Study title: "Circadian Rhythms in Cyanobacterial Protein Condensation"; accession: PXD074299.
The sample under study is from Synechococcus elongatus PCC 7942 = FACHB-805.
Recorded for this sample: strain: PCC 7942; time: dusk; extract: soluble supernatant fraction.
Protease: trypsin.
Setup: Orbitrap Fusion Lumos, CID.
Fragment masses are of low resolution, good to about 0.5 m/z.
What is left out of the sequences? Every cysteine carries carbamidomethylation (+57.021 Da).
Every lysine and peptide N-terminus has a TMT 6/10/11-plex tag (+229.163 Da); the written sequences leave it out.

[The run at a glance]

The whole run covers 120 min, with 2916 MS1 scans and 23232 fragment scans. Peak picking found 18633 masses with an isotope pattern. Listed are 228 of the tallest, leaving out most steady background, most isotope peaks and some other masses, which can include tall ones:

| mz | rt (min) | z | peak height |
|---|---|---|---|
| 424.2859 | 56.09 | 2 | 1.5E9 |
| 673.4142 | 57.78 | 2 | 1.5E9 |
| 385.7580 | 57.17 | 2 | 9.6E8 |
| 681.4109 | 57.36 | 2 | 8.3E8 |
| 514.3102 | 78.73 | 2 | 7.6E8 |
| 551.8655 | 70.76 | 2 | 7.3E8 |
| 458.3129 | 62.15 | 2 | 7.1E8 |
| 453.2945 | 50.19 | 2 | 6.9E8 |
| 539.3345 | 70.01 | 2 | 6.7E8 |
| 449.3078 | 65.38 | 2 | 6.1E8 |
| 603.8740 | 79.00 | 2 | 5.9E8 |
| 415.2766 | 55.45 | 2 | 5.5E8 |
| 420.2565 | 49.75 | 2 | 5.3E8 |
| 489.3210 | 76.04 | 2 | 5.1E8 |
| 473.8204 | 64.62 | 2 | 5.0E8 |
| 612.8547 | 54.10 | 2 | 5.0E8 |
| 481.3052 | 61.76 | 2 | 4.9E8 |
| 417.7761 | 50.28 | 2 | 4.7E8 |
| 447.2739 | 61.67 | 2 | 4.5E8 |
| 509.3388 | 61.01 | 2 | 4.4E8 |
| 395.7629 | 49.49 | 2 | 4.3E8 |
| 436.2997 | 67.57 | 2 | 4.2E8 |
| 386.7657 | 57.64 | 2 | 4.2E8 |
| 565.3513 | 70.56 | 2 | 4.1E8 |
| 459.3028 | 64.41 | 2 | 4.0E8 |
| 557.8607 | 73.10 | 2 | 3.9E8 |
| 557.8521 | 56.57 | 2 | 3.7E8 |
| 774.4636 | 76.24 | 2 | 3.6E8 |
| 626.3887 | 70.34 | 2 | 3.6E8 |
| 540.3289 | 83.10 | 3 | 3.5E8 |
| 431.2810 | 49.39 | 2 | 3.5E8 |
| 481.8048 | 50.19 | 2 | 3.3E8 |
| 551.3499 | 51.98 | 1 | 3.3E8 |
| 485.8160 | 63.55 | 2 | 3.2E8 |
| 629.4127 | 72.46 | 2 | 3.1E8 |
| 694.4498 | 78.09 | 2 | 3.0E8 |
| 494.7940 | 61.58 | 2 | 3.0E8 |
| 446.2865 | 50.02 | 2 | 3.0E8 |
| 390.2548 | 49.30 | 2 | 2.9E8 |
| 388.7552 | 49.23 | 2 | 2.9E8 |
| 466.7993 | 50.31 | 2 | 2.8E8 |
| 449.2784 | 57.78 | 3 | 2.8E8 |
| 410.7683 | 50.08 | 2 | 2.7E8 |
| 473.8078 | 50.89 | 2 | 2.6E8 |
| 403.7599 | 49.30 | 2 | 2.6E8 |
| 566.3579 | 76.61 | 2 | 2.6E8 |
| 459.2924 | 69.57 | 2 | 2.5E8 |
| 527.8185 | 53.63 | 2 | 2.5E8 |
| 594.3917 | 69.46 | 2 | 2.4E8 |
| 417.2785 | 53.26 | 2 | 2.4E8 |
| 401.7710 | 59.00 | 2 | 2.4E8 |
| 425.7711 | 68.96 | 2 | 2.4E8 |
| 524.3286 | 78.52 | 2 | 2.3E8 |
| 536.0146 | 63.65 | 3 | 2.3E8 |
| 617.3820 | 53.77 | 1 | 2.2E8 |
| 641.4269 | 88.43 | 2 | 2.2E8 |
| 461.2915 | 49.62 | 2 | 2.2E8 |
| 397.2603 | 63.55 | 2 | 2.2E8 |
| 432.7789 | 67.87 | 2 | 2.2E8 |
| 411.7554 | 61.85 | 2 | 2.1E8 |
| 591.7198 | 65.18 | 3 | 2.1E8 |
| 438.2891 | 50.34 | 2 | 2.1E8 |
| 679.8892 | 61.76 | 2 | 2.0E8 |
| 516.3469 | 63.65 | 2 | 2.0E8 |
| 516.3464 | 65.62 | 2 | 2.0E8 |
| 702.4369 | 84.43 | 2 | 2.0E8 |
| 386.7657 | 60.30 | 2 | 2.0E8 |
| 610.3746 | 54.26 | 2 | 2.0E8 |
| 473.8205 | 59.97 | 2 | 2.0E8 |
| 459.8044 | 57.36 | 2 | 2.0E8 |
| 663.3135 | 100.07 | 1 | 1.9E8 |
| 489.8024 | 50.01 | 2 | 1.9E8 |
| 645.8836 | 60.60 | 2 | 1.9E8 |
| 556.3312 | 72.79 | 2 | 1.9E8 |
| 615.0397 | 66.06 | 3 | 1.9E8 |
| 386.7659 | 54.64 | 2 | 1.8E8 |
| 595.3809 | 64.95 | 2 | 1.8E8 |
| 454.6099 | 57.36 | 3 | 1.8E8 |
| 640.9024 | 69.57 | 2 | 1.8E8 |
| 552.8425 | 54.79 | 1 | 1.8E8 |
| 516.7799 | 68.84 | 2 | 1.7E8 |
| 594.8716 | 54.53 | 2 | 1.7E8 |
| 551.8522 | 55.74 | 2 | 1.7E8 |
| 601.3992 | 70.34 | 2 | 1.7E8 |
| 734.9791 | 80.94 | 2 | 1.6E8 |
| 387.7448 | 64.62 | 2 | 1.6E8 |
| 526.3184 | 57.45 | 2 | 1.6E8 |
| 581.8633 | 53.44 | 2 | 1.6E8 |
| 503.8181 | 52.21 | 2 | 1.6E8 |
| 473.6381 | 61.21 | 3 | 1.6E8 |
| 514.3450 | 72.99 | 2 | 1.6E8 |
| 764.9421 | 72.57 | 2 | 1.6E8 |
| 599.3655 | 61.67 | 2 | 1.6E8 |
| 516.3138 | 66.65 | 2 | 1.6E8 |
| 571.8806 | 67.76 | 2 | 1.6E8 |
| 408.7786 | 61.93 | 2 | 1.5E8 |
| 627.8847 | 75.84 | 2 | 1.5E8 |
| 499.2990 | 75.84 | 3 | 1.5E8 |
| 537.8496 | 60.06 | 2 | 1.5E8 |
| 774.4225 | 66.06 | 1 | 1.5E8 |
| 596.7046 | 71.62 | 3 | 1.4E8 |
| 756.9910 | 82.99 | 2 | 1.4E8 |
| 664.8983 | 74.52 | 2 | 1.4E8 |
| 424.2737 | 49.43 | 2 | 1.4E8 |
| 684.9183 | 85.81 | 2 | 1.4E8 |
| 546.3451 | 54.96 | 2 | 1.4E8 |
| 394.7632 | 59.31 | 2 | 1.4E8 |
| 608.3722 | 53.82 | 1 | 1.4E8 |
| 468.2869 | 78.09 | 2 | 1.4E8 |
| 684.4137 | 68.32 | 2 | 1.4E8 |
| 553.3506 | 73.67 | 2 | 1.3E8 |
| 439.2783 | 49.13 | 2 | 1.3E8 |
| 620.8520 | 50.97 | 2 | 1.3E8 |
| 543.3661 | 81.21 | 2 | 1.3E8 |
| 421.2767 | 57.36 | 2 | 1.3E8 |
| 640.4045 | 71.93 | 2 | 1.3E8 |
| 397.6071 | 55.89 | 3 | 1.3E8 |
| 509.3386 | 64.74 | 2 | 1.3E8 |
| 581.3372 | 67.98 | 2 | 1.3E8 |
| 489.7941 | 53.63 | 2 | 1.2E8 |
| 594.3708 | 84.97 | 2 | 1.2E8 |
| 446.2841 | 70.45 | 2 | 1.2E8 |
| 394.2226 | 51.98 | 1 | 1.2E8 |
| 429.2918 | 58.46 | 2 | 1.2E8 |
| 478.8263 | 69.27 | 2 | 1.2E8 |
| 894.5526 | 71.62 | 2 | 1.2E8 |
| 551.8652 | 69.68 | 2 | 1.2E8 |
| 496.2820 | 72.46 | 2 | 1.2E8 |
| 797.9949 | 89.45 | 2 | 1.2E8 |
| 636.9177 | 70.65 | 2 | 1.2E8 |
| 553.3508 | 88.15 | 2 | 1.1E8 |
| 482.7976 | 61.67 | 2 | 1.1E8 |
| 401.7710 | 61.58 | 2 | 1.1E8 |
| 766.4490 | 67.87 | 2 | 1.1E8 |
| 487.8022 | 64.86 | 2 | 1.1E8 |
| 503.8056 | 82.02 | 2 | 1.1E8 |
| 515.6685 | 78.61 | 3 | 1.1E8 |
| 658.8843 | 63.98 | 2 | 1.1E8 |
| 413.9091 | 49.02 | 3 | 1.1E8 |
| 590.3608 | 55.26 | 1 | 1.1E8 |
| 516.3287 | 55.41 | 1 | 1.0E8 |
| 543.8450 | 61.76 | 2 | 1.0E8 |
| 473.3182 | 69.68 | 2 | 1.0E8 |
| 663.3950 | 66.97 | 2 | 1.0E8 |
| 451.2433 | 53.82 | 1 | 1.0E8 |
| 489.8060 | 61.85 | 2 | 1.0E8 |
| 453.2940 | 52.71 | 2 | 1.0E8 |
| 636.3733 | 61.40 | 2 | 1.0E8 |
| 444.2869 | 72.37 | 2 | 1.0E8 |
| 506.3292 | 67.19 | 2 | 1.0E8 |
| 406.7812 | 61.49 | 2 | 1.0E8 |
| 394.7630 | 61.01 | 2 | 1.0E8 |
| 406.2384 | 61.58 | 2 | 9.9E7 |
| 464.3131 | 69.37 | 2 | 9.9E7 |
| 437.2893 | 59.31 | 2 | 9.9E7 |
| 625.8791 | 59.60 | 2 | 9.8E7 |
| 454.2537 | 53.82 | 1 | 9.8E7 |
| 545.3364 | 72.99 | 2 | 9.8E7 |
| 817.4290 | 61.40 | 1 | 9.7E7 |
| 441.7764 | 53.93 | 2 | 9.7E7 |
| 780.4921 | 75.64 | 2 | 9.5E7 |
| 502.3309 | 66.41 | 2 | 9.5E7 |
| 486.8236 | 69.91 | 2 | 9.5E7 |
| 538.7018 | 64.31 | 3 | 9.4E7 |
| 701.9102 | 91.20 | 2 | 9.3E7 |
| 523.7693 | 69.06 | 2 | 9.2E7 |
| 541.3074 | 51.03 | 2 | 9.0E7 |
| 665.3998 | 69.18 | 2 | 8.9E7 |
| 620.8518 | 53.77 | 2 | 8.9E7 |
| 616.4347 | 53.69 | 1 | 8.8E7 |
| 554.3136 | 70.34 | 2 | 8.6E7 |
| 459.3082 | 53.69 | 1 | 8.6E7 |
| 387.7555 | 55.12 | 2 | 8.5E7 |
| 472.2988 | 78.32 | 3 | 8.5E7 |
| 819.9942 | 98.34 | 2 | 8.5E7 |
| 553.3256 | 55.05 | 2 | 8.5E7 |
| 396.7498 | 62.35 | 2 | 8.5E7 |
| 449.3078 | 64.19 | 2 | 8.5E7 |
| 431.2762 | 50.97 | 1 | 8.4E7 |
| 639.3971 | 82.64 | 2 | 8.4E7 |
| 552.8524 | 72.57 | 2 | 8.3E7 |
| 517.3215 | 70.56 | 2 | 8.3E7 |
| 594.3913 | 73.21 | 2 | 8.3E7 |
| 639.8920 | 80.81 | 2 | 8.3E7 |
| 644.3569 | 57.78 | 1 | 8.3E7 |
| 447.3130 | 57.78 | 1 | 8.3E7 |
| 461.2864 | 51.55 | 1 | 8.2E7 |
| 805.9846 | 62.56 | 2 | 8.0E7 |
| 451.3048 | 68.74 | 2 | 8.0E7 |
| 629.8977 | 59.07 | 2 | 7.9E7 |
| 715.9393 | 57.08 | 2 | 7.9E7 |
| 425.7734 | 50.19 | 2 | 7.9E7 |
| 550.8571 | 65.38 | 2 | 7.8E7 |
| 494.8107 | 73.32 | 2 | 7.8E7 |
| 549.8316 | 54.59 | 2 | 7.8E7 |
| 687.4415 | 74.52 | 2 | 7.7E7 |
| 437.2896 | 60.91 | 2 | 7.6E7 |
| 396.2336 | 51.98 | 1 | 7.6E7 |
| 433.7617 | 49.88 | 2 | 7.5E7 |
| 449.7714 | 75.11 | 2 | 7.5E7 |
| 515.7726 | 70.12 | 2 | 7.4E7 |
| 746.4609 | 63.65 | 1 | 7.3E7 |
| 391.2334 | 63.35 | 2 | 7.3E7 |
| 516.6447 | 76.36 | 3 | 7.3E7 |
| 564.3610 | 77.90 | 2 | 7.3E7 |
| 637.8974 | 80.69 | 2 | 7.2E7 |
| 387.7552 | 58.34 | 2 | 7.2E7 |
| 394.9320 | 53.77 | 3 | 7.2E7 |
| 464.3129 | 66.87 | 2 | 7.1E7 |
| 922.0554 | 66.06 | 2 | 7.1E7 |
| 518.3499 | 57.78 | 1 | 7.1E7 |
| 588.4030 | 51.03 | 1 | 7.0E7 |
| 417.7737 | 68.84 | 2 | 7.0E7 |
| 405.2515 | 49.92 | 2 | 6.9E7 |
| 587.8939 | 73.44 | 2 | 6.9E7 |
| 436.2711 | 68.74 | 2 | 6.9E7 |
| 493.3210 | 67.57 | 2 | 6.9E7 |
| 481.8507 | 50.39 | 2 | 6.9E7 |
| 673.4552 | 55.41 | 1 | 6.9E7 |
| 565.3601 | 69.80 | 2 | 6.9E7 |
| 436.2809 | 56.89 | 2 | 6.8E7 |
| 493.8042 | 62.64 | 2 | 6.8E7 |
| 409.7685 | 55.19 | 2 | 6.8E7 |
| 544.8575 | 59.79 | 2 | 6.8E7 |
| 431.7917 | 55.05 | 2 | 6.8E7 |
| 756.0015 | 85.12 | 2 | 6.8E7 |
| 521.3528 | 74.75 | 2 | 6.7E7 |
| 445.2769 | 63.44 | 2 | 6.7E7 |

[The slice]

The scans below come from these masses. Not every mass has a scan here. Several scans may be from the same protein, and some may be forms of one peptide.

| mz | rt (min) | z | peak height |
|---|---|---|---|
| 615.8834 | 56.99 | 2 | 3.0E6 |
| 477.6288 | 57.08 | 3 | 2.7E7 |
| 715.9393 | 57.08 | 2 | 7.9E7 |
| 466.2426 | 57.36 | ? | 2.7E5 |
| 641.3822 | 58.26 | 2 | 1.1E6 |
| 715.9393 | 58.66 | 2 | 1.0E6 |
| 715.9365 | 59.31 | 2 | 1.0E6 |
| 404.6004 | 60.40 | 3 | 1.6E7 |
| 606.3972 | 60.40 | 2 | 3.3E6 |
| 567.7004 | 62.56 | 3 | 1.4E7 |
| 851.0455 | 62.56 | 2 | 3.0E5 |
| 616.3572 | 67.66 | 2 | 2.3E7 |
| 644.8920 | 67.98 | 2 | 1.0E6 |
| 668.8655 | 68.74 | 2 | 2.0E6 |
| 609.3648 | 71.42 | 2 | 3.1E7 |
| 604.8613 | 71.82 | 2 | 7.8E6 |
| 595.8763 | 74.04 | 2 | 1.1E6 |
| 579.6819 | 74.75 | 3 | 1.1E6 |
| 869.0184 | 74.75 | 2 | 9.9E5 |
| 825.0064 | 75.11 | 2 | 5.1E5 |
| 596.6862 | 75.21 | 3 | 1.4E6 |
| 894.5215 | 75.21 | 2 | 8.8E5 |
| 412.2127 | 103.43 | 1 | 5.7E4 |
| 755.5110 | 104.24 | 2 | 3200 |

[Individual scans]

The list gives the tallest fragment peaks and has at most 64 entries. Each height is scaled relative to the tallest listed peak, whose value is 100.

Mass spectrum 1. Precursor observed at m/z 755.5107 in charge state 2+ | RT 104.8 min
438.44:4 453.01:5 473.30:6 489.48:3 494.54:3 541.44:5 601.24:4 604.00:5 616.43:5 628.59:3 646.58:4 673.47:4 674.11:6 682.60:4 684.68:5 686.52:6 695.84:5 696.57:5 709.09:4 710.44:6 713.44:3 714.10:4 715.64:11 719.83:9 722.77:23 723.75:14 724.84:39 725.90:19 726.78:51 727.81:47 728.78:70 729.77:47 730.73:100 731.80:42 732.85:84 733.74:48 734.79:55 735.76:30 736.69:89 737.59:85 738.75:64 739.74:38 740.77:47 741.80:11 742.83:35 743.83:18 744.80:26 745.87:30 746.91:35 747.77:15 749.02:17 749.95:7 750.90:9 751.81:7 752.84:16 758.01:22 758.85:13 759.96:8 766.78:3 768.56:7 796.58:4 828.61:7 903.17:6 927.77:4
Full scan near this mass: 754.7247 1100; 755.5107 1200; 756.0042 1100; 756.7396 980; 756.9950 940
Matched peaks: -
Candidate peptides: not identified

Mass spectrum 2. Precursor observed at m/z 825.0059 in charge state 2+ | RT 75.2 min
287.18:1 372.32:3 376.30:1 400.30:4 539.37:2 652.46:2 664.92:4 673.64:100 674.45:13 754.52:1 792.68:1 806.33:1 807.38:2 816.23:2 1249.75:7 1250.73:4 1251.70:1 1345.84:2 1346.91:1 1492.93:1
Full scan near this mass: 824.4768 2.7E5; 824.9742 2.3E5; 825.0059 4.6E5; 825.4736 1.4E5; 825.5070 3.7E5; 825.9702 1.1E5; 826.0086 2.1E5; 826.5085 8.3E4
Matched peaks:
y1 +K	376.30
y2 +Y	539.37
y3 +L	652.46
y9	1249.75
b1 +G	287.18
b2 +I	400.30
y10-NH3	1345.84
a2	372.32
y9 isotope	1250.73
y10-NH3 isotope	1346.91
Candidate peptides:
- GIPTTANILYK (99%)
Source protein: Ferredoxin--NADP reductase (Synpcc7942_0978, Q31PL1)

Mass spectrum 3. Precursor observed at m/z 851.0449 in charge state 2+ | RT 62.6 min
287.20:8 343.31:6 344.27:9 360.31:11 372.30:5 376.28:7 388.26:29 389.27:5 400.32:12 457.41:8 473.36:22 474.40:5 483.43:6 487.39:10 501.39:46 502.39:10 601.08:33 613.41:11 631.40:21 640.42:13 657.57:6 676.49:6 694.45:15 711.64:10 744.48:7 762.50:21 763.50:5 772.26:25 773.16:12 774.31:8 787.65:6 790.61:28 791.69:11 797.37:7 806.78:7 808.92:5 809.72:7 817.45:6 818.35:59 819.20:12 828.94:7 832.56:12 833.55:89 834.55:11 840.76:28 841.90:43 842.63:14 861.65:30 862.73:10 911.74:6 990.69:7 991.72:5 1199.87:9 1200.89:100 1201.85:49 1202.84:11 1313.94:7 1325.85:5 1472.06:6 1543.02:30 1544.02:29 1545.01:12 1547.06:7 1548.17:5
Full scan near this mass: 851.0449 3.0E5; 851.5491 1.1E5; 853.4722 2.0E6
Matched peaks:
y1 +K	376.28
y3 +GK	790.61
y4 +A	861.65
y5 +E	990.69
y7 +PL	1200.89
y7^2	601.08
y8 +I	1313.94
y8^2	657.57
b1 +G	287.20
b2 +T	388.26
b3 +I	501.39
b5 +PL	711.64
b7 +EA	911.74
b9 +GK	1325.85
b3-H2O	483.43
a2	360.31
a3	473.36
precursor-H2O^2	841.90
b2 isotope	389.27
b3 isotope	502.39
y3 isotope	791.69
y4 isotope	862.73
y5 isotope	991.72
y7 isotope	1201.85
Candidate peptides:
- GTIPLEAGKK (99%)
Source protein: Photosystem II extrinsic protein O (psbO, P11472)

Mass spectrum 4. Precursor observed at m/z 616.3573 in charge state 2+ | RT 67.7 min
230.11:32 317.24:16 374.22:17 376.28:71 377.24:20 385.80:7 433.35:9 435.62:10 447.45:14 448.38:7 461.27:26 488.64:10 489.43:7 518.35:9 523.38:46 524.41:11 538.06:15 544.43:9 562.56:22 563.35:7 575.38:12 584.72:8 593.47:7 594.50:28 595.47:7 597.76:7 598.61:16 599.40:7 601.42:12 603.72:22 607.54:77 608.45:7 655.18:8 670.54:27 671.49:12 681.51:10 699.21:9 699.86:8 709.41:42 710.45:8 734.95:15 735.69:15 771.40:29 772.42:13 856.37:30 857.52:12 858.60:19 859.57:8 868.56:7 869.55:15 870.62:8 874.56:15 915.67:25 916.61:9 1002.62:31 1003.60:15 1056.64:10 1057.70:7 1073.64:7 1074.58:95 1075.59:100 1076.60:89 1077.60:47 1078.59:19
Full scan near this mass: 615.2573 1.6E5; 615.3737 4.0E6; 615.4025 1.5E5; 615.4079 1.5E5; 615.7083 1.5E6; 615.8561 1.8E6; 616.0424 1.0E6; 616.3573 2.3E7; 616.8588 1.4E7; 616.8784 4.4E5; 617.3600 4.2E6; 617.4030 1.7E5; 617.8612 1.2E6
Matched peaks:
y1 +K	376.28
y2 +F	523.38
y3 +F	670.54
y4 +T	771.40
y5 +S	858.60
y6 +G	915.67
b1 +S	317.24
b2 +G	374.22
b3 +S	461.27
b5 +TF	709.41
b6 +F	856.37
b4-H2O	544.43
a3	433.35
precursor-H2O^2	607.54
y1 isotope	377.24
y2 isotope	524.41
y3 isotope	671.49
b5 isotope	710.45
y4 isotope	772.42
b6 isotope	857.52
y5 isotope	859.57
y6 isotope	916.61
Candidate peptides:
- SGSTFFK (99%)
Source protein: Ferredoxin--NADP reductase (Synpcc7942_0978, Q31PL1)

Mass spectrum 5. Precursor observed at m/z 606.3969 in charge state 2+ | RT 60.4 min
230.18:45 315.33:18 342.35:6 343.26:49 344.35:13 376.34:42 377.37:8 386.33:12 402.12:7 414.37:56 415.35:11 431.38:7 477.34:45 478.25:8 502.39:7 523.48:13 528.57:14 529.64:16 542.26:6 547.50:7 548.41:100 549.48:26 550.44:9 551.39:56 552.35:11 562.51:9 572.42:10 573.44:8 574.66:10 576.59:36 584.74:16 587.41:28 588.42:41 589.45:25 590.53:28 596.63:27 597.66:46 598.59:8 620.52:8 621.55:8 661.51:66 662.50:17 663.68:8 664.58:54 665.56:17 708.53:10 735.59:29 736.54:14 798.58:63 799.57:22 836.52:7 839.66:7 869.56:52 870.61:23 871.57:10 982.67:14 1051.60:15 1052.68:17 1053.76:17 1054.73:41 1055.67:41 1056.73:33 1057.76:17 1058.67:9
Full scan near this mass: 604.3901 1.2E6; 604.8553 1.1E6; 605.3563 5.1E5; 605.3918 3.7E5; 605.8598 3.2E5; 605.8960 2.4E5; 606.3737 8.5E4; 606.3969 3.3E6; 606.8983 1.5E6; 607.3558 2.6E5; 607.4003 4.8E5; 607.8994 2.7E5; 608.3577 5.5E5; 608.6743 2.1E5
Matched peaks:
y1 +K	376.34
y2 +T	477.34
y3 +A	548.41
y4 +L	661.51
y5 +H	798.58
y6 +A	869.56
b1 +L	343.26
b2 +A	414.37
b3 +H	551.39
b4 +L	664.58
b5 +A	735.59
b6 +T	836.52
a1	315.33
a2	386.33
a3	523.48
precursor-H2O^2	597.66
y1 isotope	377.37
b2 isotope	415.35
y2 isotope	478.25
y3 isotope	549.48
b3 isotope	552.35
y4 isotope	662.50
b4 isotope	665.56
b5 isotope	736.54
y5 isotope	799.57
y6 isotope	870.61
Candidate peptides:
- LAHLATK (99%)
Source protein: Signal recognition particle receptor FtsY (ftsY, Q31KB7)

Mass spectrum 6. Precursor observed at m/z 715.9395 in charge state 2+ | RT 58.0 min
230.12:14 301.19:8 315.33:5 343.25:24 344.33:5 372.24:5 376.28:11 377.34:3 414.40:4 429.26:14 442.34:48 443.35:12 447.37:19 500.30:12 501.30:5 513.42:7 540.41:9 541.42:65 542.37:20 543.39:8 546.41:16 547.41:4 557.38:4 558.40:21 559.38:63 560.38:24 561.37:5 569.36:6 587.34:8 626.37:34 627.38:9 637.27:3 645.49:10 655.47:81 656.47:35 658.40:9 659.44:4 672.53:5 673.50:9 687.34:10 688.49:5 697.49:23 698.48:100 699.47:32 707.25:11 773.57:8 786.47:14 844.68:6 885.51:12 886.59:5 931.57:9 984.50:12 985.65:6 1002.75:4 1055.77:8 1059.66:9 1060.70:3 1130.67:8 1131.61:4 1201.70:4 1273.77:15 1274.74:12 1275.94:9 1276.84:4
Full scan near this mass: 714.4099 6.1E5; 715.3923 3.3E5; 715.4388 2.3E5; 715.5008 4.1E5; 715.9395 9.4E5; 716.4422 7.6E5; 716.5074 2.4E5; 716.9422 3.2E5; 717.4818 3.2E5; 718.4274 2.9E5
Matched peaks:
y1 +K	376.28
y2 +A	447.37
y3 +V	546.41
y4 +V	645.49
y5 +Q	773.57
y6 +A	844.68
y7 +S	931.57
y8 +A	1002.75
y9 +G	1059.66
y10 +A	1130.67
b1 +A	301.19
b2 +A	372.24
b3 +G	429.26
b4 +A	500.30
b5 +S	587.34
b6 +A	658.40
b7 +Q	786.47
b8 +V	885.51
b9 +V	984.50
b5-H2O	569.36
a5	559.38
precursor-H2O^2	707.25
y1 isotope	377.34
b4 isotope	501.30
y3 isotope	547.41
b6 isotope	659.44
b8 isotope	886.59
y9 isotope	1060.70
y10 isotope	1131.61
Candidate peptides:
- AAGASAQVVAK (99%)
Source protein: Large ribosomal subunit protein uL2 (rplB, Q31L10)

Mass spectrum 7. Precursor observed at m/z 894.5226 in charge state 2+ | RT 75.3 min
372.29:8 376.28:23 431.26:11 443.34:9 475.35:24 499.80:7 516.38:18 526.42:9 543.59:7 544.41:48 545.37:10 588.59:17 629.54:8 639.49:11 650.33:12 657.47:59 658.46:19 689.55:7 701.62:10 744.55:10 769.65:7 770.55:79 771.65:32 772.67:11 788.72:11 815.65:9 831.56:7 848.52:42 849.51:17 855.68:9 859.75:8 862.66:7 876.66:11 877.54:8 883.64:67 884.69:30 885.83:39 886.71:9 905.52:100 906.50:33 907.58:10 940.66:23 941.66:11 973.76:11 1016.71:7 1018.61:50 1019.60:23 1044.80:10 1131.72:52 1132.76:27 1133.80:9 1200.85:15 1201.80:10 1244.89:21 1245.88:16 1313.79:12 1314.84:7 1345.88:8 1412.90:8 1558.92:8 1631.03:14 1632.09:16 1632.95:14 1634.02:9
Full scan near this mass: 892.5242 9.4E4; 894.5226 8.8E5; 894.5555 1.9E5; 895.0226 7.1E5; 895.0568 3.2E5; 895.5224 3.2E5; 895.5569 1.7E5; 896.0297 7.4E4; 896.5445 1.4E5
Matched peaks:
y1 +K	376.28
y4 +GCG	650.33
y6 +PT	848.52
y7 +G	905.52
y8 +I	1018.61
y9 +L	1131.72
y10 +L	1244.89
b2 +SN	431.26
b3 +I	544.41
b4 +L	657.47
b5 +L	770.55
b6 +I	883.64
b7 +G	940.66
b12	1412.90
y6-NH3	831.56
b3-H2O	526.42
b4-H2O	639.49
a3	516.38
a4	629.54
a6	855.68
precursor-H2O^2	885.83
b3 isotope	545.37
b4 isotope	658.46
b5 isotope	771.65
y6 isotope	849.51
b6 isotope	884.69
y7 isotope	906.50
b7 isotope	941.66
y8 isotope	1019.60
y9 isotope	1132.76
y10 isotope	1245.88
Candidate peptides:
- SNILLIGPTGCGK (99%)
Source protein: ATP-dependent Clp protease ATP-binding subunit ClpX (clpX, O34126)

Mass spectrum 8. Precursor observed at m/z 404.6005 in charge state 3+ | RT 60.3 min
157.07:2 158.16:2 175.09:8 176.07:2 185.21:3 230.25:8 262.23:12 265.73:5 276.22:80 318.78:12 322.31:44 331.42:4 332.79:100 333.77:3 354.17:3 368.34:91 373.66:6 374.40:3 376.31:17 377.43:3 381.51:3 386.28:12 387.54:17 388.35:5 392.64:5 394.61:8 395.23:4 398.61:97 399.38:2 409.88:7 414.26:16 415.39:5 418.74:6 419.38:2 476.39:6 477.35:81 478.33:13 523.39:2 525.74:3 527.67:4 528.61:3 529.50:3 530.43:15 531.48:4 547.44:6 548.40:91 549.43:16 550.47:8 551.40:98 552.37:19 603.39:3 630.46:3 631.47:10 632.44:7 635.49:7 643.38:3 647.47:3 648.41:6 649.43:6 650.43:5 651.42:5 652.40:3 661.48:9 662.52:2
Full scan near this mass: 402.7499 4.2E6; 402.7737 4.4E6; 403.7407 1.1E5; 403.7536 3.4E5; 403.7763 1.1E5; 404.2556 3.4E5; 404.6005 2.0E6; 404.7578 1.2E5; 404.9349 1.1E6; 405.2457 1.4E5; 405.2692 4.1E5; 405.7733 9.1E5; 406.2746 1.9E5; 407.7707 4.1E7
Same neutral mass as scan 5, in a different charge state and at about the same time. Shared peaks include scan 5's b2, b3, y1, y2, y3 and y4.
Matched peaks:
y1 +K	376.31
y2 +T	477.35
y3 +A	548.40
y4 +L	661.48
b2 +LA	414.26
b3 +H	551.40
b3^2	276.22
b4^2 +L	332.79
b5^2 +A	368.34
y3-H2O	530.43
a2	386.28
a3	523.39
precursor-H2O^3	398.61
y1 isotope	377.43
b2 isotope	415.39
y2 isotope	478.33
y3-H2O isotope	531.48
y3 isotope	549.43
b3 isotope	552.37
y4 isotope	662.52
Candidate peptides:
- LAHLATK (99%)
Source protein: Signal recognition particle receptor FtsY (ftsY, Q31KB7)

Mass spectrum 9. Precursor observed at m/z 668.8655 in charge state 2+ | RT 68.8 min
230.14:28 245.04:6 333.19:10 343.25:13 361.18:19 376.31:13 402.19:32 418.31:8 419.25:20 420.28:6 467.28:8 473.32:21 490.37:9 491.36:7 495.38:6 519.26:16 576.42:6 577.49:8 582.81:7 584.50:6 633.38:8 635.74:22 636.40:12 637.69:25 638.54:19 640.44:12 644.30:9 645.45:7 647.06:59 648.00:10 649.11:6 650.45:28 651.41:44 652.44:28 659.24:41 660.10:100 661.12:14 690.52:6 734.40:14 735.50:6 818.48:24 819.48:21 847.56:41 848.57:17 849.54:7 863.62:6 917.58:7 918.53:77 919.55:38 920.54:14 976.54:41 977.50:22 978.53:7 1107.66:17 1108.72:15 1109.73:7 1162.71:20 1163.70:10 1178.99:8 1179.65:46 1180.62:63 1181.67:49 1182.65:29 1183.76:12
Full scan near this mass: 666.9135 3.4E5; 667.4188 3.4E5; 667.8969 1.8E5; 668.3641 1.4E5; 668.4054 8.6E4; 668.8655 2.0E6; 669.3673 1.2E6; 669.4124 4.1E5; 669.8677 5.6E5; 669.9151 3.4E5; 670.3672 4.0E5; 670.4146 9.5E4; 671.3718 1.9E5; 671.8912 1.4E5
Matched peaks:
y3 +PFR	419.25
y4 +A	490.37
y8	818.48
y9 +T	919.55
y10 +G	976.54
b1 +M	361.18
b2 +G	418.31
b3 +T	519.26
b4 +G	576.42
b6 +TG	734.40
b7 +I	847.56
b8 +A	918.53
b10 +PF	1162.71
y4-NH3	473.32
a1	333.19
precursor-H2O^2	660.10
y3 isotope	420.28
b6 isotope	735.50
b7 isotope	848.57
y9 isotope	920.54
y10 isotope	977.50
b10 isotope	1163.70
Candidate peptides:
- MGTGTGIAPFR (99%)
Source protein: Ferredoxin--NADP reductase (Synpcc7942_0978, Q31PL1)

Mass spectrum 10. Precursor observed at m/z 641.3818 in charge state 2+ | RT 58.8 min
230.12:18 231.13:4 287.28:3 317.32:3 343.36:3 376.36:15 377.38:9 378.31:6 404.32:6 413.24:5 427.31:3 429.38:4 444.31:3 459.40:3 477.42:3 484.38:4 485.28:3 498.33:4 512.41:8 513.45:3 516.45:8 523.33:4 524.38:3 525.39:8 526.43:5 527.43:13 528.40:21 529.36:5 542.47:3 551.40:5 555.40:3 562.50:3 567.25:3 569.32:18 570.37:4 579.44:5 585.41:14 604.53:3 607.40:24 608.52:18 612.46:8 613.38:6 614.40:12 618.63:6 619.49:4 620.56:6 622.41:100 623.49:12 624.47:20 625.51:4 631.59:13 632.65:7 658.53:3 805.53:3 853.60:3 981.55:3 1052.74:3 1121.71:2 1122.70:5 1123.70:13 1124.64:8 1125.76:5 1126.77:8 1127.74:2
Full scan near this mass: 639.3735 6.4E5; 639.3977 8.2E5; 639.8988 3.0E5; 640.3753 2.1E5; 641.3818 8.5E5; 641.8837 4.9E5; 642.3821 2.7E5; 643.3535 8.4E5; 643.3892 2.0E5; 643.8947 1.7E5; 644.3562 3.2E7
Matched peaks:
y1 +K	376.36
y2 +T	477.42
y3 +F	624.47
y5 +TQ	853.60
y6 +Q	981.55
b2 +AQ	429.38
b4 +TQ	658.53
b5 +F	805.53
y2-H2O	459.40
y3-NH3	607.40
b3-H2O	512.41
y3 isotope	625.51
Candidate peptides:
- AQTQFTK (90%)
Source protein: Rieske domain-containing protein (Synpcc7942_2035, Q31LK4)

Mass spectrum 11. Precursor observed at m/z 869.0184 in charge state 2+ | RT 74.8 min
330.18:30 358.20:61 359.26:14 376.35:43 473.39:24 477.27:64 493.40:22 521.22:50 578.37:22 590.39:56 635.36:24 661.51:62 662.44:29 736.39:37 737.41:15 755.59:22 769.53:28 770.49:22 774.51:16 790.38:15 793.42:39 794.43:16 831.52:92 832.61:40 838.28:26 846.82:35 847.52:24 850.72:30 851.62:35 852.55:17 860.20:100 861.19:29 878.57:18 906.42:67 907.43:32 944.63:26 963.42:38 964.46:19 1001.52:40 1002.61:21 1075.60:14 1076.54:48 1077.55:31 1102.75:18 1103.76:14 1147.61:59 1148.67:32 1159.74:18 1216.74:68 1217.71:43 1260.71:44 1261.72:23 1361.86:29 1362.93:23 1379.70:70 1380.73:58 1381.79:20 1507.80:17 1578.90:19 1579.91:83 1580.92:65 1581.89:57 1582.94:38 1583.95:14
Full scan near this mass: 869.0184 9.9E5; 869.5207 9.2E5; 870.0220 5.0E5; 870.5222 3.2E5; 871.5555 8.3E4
Matched peaks:
y1 +K	376.35
y2 +T	477.27
y3 +L	590.39
y4 +A	661.51
y5 +L	774.51
y6 +G	831.52
y7 +L	944.63
y8 +G	1001.52
y9 +T	1102.75
y10 +G	1159.74
y11 +G	1216.74
y12 +Y	1379.70
b1 +Q	358.20
b2 +Y	521.22
b3 +G	578.37
b4 +G	635.36
b5 +T	736.39
b6 +G	793.42
b7 +L	906.42
b8 +G	963.42
b9 +L	1076.54
b10 +A	1147.61
b11 +L	1260.71
a1	330.18
a2	493.40
b12 or y12-H2O	1361.86
precursor-H2O^2	860.20
y4 isotope	662.44
b5 isotope	737.41
b6 isotope	794.43
y6 isotope	832.61
b7 isotope	907.43
b8 isotope	964.46
y8 isotope	1002.61
b9 isotope	1077.55
y9 isotope	1103.76
b10 isotope	1148.67
y11 isotope	1217.71
b11 isotope	1261.72
y12 isotope	1380.73
Candidate peptides:
- QYGGTGLGLALTK (99%)
Source protein: Circadian input-output histidine kinase CikA (cikA, Q9KHI5)

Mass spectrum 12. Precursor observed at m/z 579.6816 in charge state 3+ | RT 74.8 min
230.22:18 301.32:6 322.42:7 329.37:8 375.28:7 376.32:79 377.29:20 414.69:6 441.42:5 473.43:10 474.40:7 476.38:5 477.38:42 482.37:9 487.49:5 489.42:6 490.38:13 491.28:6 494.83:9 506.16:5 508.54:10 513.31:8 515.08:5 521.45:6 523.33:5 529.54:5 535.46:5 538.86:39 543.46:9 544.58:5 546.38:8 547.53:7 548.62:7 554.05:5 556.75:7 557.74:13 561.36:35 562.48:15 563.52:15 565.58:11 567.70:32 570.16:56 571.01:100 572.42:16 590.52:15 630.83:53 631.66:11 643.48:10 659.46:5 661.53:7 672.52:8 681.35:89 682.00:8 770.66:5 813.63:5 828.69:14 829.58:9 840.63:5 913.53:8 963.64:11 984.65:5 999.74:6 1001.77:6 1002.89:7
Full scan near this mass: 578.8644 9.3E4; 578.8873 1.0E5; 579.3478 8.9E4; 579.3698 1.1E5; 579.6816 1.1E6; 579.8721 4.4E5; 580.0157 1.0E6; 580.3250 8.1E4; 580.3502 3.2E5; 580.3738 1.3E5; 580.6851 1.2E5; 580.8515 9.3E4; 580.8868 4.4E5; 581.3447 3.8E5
Same neutral mass as scan 11, in a different charge state and at about the same time. Shared peaks include that scan's b2, b8, y1, y2, y3, y4 and y8.
Matched peaks:
y1 +K	376.32
y2 +T	477.38
y3 +L	590.52
y4 +A	661.53
y8	1001.77
b2 +QY	521.45
b8	963.64
b8^2	482.37
b9^2 +L	538.86
b11^2 +AL	630.83
b12^2 +T	681.35
y3-H2O	572.42
y4-H2O	643.48
b3-NH3	561.36
b10-H2O^2	565.58
y1 isotope	377.29
b3-NH3 isotope	562.48
Candidate peptides:
- QYGGTGLGLALTK (99%)
Source protein: Circadian input-output histidine kinase CikA (cikA, Q9KHI5)

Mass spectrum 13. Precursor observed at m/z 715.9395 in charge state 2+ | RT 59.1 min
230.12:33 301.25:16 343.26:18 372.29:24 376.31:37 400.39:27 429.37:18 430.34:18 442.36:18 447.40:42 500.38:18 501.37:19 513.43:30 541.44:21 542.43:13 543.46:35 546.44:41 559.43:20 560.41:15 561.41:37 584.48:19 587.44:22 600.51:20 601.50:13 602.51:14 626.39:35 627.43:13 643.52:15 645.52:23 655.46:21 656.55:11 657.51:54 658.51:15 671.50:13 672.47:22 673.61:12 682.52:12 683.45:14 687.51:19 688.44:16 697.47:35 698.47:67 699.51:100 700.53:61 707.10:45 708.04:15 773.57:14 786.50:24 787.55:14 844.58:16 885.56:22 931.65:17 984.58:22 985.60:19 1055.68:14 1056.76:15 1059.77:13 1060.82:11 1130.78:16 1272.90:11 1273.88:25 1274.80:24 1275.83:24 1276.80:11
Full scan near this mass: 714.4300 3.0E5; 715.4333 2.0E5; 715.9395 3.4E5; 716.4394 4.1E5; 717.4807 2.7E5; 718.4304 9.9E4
The same precursor as scan 6. Recurring here: that scan's y2, y3, y4, y5, y6, y7, y9 and y10.
Matched peaks:
y1 +K	376.31
y2 +A	447.40
y3 +V	546.44
y4 +V	645.52
y5 +Q	773.57
y6 +A	844.58
y7 +S	931.65
y9 +GA	1059.77
y10 +A	1130.78
b1 +A	301.25
b2 +A	372.29
b3 +G	429.37
b4 +A	500.38
b5 +S	587.44
b7 +AQ	786.50
b8 +V	885.56
b9 +V	984.58
b10 +A	1055.68
y2-NH3	430.34
a5	559.43
precursor-H2O^2	707.10
b7 isotope	787.55
Candidate peptides:
- AAGASAQVVAK (99%)
Source protein: Large ribosomal subunit protein uL2 (rplB, Q31L10)

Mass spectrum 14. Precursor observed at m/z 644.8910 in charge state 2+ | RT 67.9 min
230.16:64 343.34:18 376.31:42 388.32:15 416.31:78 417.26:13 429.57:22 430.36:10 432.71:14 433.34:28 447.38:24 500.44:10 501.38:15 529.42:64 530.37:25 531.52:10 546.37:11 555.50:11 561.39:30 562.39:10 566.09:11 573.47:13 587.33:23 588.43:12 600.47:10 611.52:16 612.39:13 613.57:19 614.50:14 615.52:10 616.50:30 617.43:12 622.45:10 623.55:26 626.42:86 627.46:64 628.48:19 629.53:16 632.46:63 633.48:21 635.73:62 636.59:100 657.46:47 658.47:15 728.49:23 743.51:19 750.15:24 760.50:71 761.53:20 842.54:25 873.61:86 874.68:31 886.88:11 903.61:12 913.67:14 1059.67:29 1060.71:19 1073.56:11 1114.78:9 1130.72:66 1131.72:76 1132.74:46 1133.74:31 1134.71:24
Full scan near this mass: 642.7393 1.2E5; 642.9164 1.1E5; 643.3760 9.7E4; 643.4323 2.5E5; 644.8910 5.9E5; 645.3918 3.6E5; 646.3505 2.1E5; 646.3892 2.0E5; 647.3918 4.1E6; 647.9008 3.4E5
Matched peaks:
y1 +K	376.31
y2 +A	447.38
y3 +N	561.39
y4 +A	632.46
y5 +Q	760.50
y6 +L	873.61
b1 +W	416.31
b2 +L	529.42
b3 +Q	657.46
b4 +A	728.49
b5 +N	842.54
b6 +A	913.67
y5-NH3	743.51
a1	388.32
a2	501.38
precursor-H2O^2	635.73
b1 isotope	417.26
b2 isotope	530.37
y3 isotope	562.39
y4 isotope	633.48
b3 isotope	658.47
y5 isotope	761.53
y6 isotope	874.68
Candidate peptides:
- WLQANAK (99%)
Source protein: VanY D-Ala-D-Ala carboxypeptidase. Metallo peptidase. MEROPS family M15B (Synpcc7942_1672, Q31ML7)

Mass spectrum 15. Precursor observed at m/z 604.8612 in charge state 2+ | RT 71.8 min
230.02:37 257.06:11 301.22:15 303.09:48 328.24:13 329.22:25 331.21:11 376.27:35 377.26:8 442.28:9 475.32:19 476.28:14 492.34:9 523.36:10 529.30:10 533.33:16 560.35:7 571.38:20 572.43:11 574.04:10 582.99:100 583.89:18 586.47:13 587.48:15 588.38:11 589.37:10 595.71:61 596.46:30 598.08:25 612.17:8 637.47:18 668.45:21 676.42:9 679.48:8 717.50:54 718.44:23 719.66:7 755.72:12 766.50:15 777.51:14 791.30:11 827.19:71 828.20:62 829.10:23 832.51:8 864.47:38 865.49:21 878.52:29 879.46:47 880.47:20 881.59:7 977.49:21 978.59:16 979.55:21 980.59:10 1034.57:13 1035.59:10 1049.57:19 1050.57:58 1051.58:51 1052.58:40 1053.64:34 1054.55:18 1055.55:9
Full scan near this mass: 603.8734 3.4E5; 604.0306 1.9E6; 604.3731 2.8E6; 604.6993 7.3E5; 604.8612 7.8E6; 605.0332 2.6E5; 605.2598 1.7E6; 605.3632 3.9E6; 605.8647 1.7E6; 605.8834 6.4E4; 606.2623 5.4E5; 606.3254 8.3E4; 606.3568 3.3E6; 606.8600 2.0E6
Matched peaks:
y4	492.34
y6 +AL	676.42
y7 +T	777.51
y8 +T	878.52
b1 +T	331.21
b3 +TT	533.33
b5 +AL	717.50
b6 +F	864.47
b7 +L	977.49
b8 +G	1034.57
y3-NH3	328.24
b4-H2O	586.47
a1 or y5^2	303.09
precursor-H2O^2	595.71
b5 isotope	718.44
b6 isotope	865.49
b7 isotope	978.59
b8 isotope	1035.59
Candidate peptides:
- TTTALFLGR (99%)
Source protein: Maintenance of carboxysome distribution protein A (mcdA, Q8GJM5)

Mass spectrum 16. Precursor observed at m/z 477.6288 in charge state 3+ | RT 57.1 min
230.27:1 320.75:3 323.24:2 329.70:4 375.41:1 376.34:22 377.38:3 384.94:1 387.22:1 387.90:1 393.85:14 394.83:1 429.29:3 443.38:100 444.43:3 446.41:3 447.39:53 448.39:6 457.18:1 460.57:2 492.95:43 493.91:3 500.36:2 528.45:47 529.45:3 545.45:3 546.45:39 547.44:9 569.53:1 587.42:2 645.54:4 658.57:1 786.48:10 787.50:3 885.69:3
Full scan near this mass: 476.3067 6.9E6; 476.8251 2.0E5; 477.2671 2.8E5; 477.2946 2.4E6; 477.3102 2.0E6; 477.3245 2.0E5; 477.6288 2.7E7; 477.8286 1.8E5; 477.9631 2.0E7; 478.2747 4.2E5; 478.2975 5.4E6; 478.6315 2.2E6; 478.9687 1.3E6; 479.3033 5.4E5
The same neutral mass as scan 6, in a different charge state. Shared peaks include that scan's b4, b5, b7, b8, y1, y2, y3 and y4.
Matched peaks:
y1 +K	376.34
y2 +A	447.39
y3 +V	546.45
y4 +V	645.54
y4^2	323.24
b3 +AAG	429.29
b4 +A	500.36
b5 +S	587.42
b6^2 +A	329.70
b7 +Q	786.48
b7^2	393.85
b8 +V	885.69
b8^2	443.38
b9^2 +V	492.95
b6-H2O^2	320.75
b10^2 or y3-H2O	528.45
y1 isotope	377.38
y2 isotope	448.39
y3 isotope	547.44
b7 isotope	787.50
Candidate peptides:
- AAGASAQVVAK (99%)
Source protein: Large ribosomal subunit protein uL2 (rplB, Q31L10)

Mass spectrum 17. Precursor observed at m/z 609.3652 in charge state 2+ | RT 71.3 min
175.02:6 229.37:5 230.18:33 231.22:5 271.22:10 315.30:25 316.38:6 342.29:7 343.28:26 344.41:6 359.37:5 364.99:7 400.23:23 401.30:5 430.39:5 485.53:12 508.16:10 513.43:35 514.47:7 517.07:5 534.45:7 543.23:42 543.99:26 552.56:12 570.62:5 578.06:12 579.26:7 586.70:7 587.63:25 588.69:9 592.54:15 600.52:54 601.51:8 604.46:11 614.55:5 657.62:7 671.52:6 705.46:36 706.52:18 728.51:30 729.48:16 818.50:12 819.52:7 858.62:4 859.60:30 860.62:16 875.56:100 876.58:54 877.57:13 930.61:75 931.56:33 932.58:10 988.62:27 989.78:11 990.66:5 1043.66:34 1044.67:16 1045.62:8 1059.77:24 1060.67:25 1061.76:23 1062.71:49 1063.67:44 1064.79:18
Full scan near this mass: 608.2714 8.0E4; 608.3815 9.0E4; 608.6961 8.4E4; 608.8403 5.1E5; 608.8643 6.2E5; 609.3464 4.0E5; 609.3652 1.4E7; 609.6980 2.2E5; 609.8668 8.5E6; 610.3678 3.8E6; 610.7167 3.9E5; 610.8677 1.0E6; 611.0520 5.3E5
Matched peaks:
y3 +AIR	359.37
y6 +GGM	604.46
y7 +T	705.46
y8 +L	818.50
y9 +G	875.56
b1 +I	343.28
b2 +G	400.23
b3 +L	513.43
b4 +T	614.55
b5 +G	671.52
b6 +G	728.51
b7 +M	859.60
b8 +A	930.61
b9 +I	1043.66
y2-NH3	271.22
y3-NH3	342.29
y9-NH3	858.62
a1	315.30
a3	485.53
precursor-H2O^2	600.52
b2 isotope	401.30
b3 isotope	514.47
y7 isotope	706.52
b6 isotope	729.48
y8 isotope	819.52
b7 isotope	860.62
y9 isotope	876.58
b8 isotope	931.56
b9 isotope	1044.67
Candidate peptides:
- IGLTGGMAIR (99%)
Source protein: Sodium-dependent bicarbonate transporter (Synpcc7942_1475, Q31N64)

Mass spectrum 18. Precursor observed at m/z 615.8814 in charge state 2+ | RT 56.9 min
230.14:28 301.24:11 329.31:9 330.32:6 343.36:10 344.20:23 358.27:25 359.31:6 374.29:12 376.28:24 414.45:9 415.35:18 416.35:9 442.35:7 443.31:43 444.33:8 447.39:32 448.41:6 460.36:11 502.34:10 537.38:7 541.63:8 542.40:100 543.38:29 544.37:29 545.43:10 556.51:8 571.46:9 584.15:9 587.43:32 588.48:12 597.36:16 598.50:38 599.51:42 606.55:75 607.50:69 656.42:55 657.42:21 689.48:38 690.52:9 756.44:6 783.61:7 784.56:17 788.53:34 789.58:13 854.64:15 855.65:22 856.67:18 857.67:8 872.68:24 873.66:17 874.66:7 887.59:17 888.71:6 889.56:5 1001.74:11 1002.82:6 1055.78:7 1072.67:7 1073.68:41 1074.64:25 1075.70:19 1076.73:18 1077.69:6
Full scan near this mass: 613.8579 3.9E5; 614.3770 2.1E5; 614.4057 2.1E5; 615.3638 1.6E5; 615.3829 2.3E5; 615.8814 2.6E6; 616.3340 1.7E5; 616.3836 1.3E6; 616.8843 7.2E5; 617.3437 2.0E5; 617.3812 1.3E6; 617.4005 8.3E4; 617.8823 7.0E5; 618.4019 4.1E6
Matched peaks:
y1 +K	376.28
y2 +A	447.39
y4 +NQ	689.48
b1 +Q	358.27
b3 +AL	542.40
b4 +N	656.42
b5 +Q	784.56
a5	756.44
precursor-H2O^2	606.55
y2 isotope	448.41
b3 isotope	543.38
b4 isotope	657.42
y4 isotope	690.52
Candidate peptides:
- QALNQAK (55%)
Source protein: Agmatine deiminase (Synpcc7942_2461, Q31KC8), if the peptide is right

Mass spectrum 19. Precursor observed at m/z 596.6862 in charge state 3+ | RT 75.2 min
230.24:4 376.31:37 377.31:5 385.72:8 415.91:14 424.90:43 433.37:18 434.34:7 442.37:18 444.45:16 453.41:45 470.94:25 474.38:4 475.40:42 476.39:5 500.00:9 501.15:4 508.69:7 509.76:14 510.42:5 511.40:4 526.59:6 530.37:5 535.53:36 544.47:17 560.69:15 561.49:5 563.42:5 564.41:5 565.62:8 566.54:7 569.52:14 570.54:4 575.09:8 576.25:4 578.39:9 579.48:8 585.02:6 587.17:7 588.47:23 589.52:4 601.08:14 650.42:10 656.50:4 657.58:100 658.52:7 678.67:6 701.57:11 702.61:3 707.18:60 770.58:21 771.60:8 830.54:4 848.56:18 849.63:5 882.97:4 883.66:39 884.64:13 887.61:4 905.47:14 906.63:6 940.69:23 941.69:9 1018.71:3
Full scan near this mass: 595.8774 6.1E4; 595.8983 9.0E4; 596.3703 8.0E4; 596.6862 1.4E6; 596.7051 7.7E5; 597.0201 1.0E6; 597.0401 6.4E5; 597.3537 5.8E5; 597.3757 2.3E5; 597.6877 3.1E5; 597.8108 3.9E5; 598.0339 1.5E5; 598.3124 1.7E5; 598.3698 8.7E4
Same neutral mass as scan 7, at another charge and at about the same time. Shared peaks include scan 7's b5, b6, b7, y1, y4, y6, y7 and y8.
Matched peaks:
y1 +K	376.31
y2 +G	433.37
y4 +GC	650.42
y6 +PT	848.56
y6^2	424.90
y7 +G	905.47
y7^2	453.41
y8 +I	1018.71
y8^2	509.76
b3 +SNI	544.47
b4 +L	657.58
b5 +L	770.58
b6 +I	883.66
b6^2	442.37
b7 +G	940.69
b7^2	470.94
b11^2	678.67
b12^2 +G	707.18
y6-H2O	830.54
y6-H2O^2	415.91
y7-H2O^2	444.45
y1 isotope	377.31
y2 isotope	434.34
b4 isotope	658.52
b5 isotope	771.60
y6 isotope	849.63
b6 isotope	884.64
y7 isotope	906.63
b7 isotope	941.69
Candidate peptides:
- SNILLIGPTGCGK (99%)
Source protein: ATP-dependent Clp protease ATP-binding subunit ClpX (clpX, O34126)

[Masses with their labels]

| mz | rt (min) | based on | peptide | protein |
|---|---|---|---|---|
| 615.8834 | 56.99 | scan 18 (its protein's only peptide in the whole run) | QALNQAK (uncertain) | Agmatine deiminase (Q31KC8), if the peptide is right (rests on one peptide) |
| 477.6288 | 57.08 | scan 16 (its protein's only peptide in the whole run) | AAGASAQVVAK | rplB (rests on one peptide) |
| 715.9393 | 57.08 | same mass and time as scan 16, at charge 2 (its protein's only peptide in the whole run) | AAGASAQVVAK | rplB (rests on one peptide) |
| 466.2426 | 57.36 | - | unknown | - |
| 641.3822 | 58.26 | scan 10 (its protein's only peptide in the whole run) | AQTQFTK | Rieske domain-containing protein (Q31LK4) (rests on one peptide) |
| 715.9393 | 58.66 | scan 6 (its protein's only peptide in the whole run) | AAGASAQVVAK | rplB (rests on one peptide) |
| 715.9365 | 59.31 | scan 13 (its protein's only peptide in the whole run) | AAGASAQVVAK | rplB (rests on one peptide) |
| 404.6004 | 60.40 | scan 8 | LAHLATK | ftsY |
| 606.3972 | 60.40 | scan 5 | LAHLATK | ftsY |
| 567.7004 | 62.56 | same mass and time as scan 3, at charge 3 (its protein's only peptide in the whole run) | GTIPLEAGKK | psbO (rests on one peptide) |
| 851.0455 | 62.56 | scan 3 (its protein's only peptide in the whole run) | GTIPLEAGKK | psbO (rests on one peptide) |
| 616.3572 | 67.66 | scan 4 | SGSTFFK | Ferredoxin--NADP reductase (Q31PL1) |
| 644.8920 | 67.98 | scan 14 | WLQANAK | VanY D-Ala-D-Ala carboxypeptidase. Metallo peptidase. MEROPS family M15B (Q31ML7) |
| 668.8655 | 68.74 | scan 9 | MGTGTGIAPFR | Ferredoxin--NADP reductase (Q31PL1) |
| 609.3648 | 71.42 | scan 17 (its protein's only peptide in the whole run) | IGLTGGMAIR | Sodium-dependent bicarbonate transporter (Q31N64) (rests on one peptide) |
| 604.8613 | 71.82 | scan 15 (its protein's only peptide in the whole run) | TTTALFLGR | mcdA (rests on one peptide) |
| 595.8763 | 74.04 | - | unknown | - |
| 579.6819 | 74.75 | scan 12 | QYGGTGLGLALTK | cikA |
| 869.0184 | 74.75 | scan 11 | QYGGTGLGLALTK | cikA |
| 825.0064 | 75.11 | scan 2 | GIPTTANILYK | Ferredoxin--NADP reductase (Q31PL1) |
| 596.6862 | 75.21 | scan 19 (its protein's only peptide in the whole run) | SNILLIGPTGCGK | clpX (rests on one peptide) |
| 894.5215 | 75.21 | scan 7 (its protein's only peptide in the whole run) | SNILLIGPTGCGK | clpX (rests on one peptide) |
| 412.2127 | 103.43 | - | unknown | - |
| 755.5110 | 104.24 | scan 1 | unknown | - |

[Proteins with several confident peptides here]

- Scans 2, 4 and 9: 3 peptides of Ferredoxin--NADP reductase (Synpcc7942_0978, Q31PL1). These scans cover residues 42-48, 253-263 and 292-302 of its 403 residues.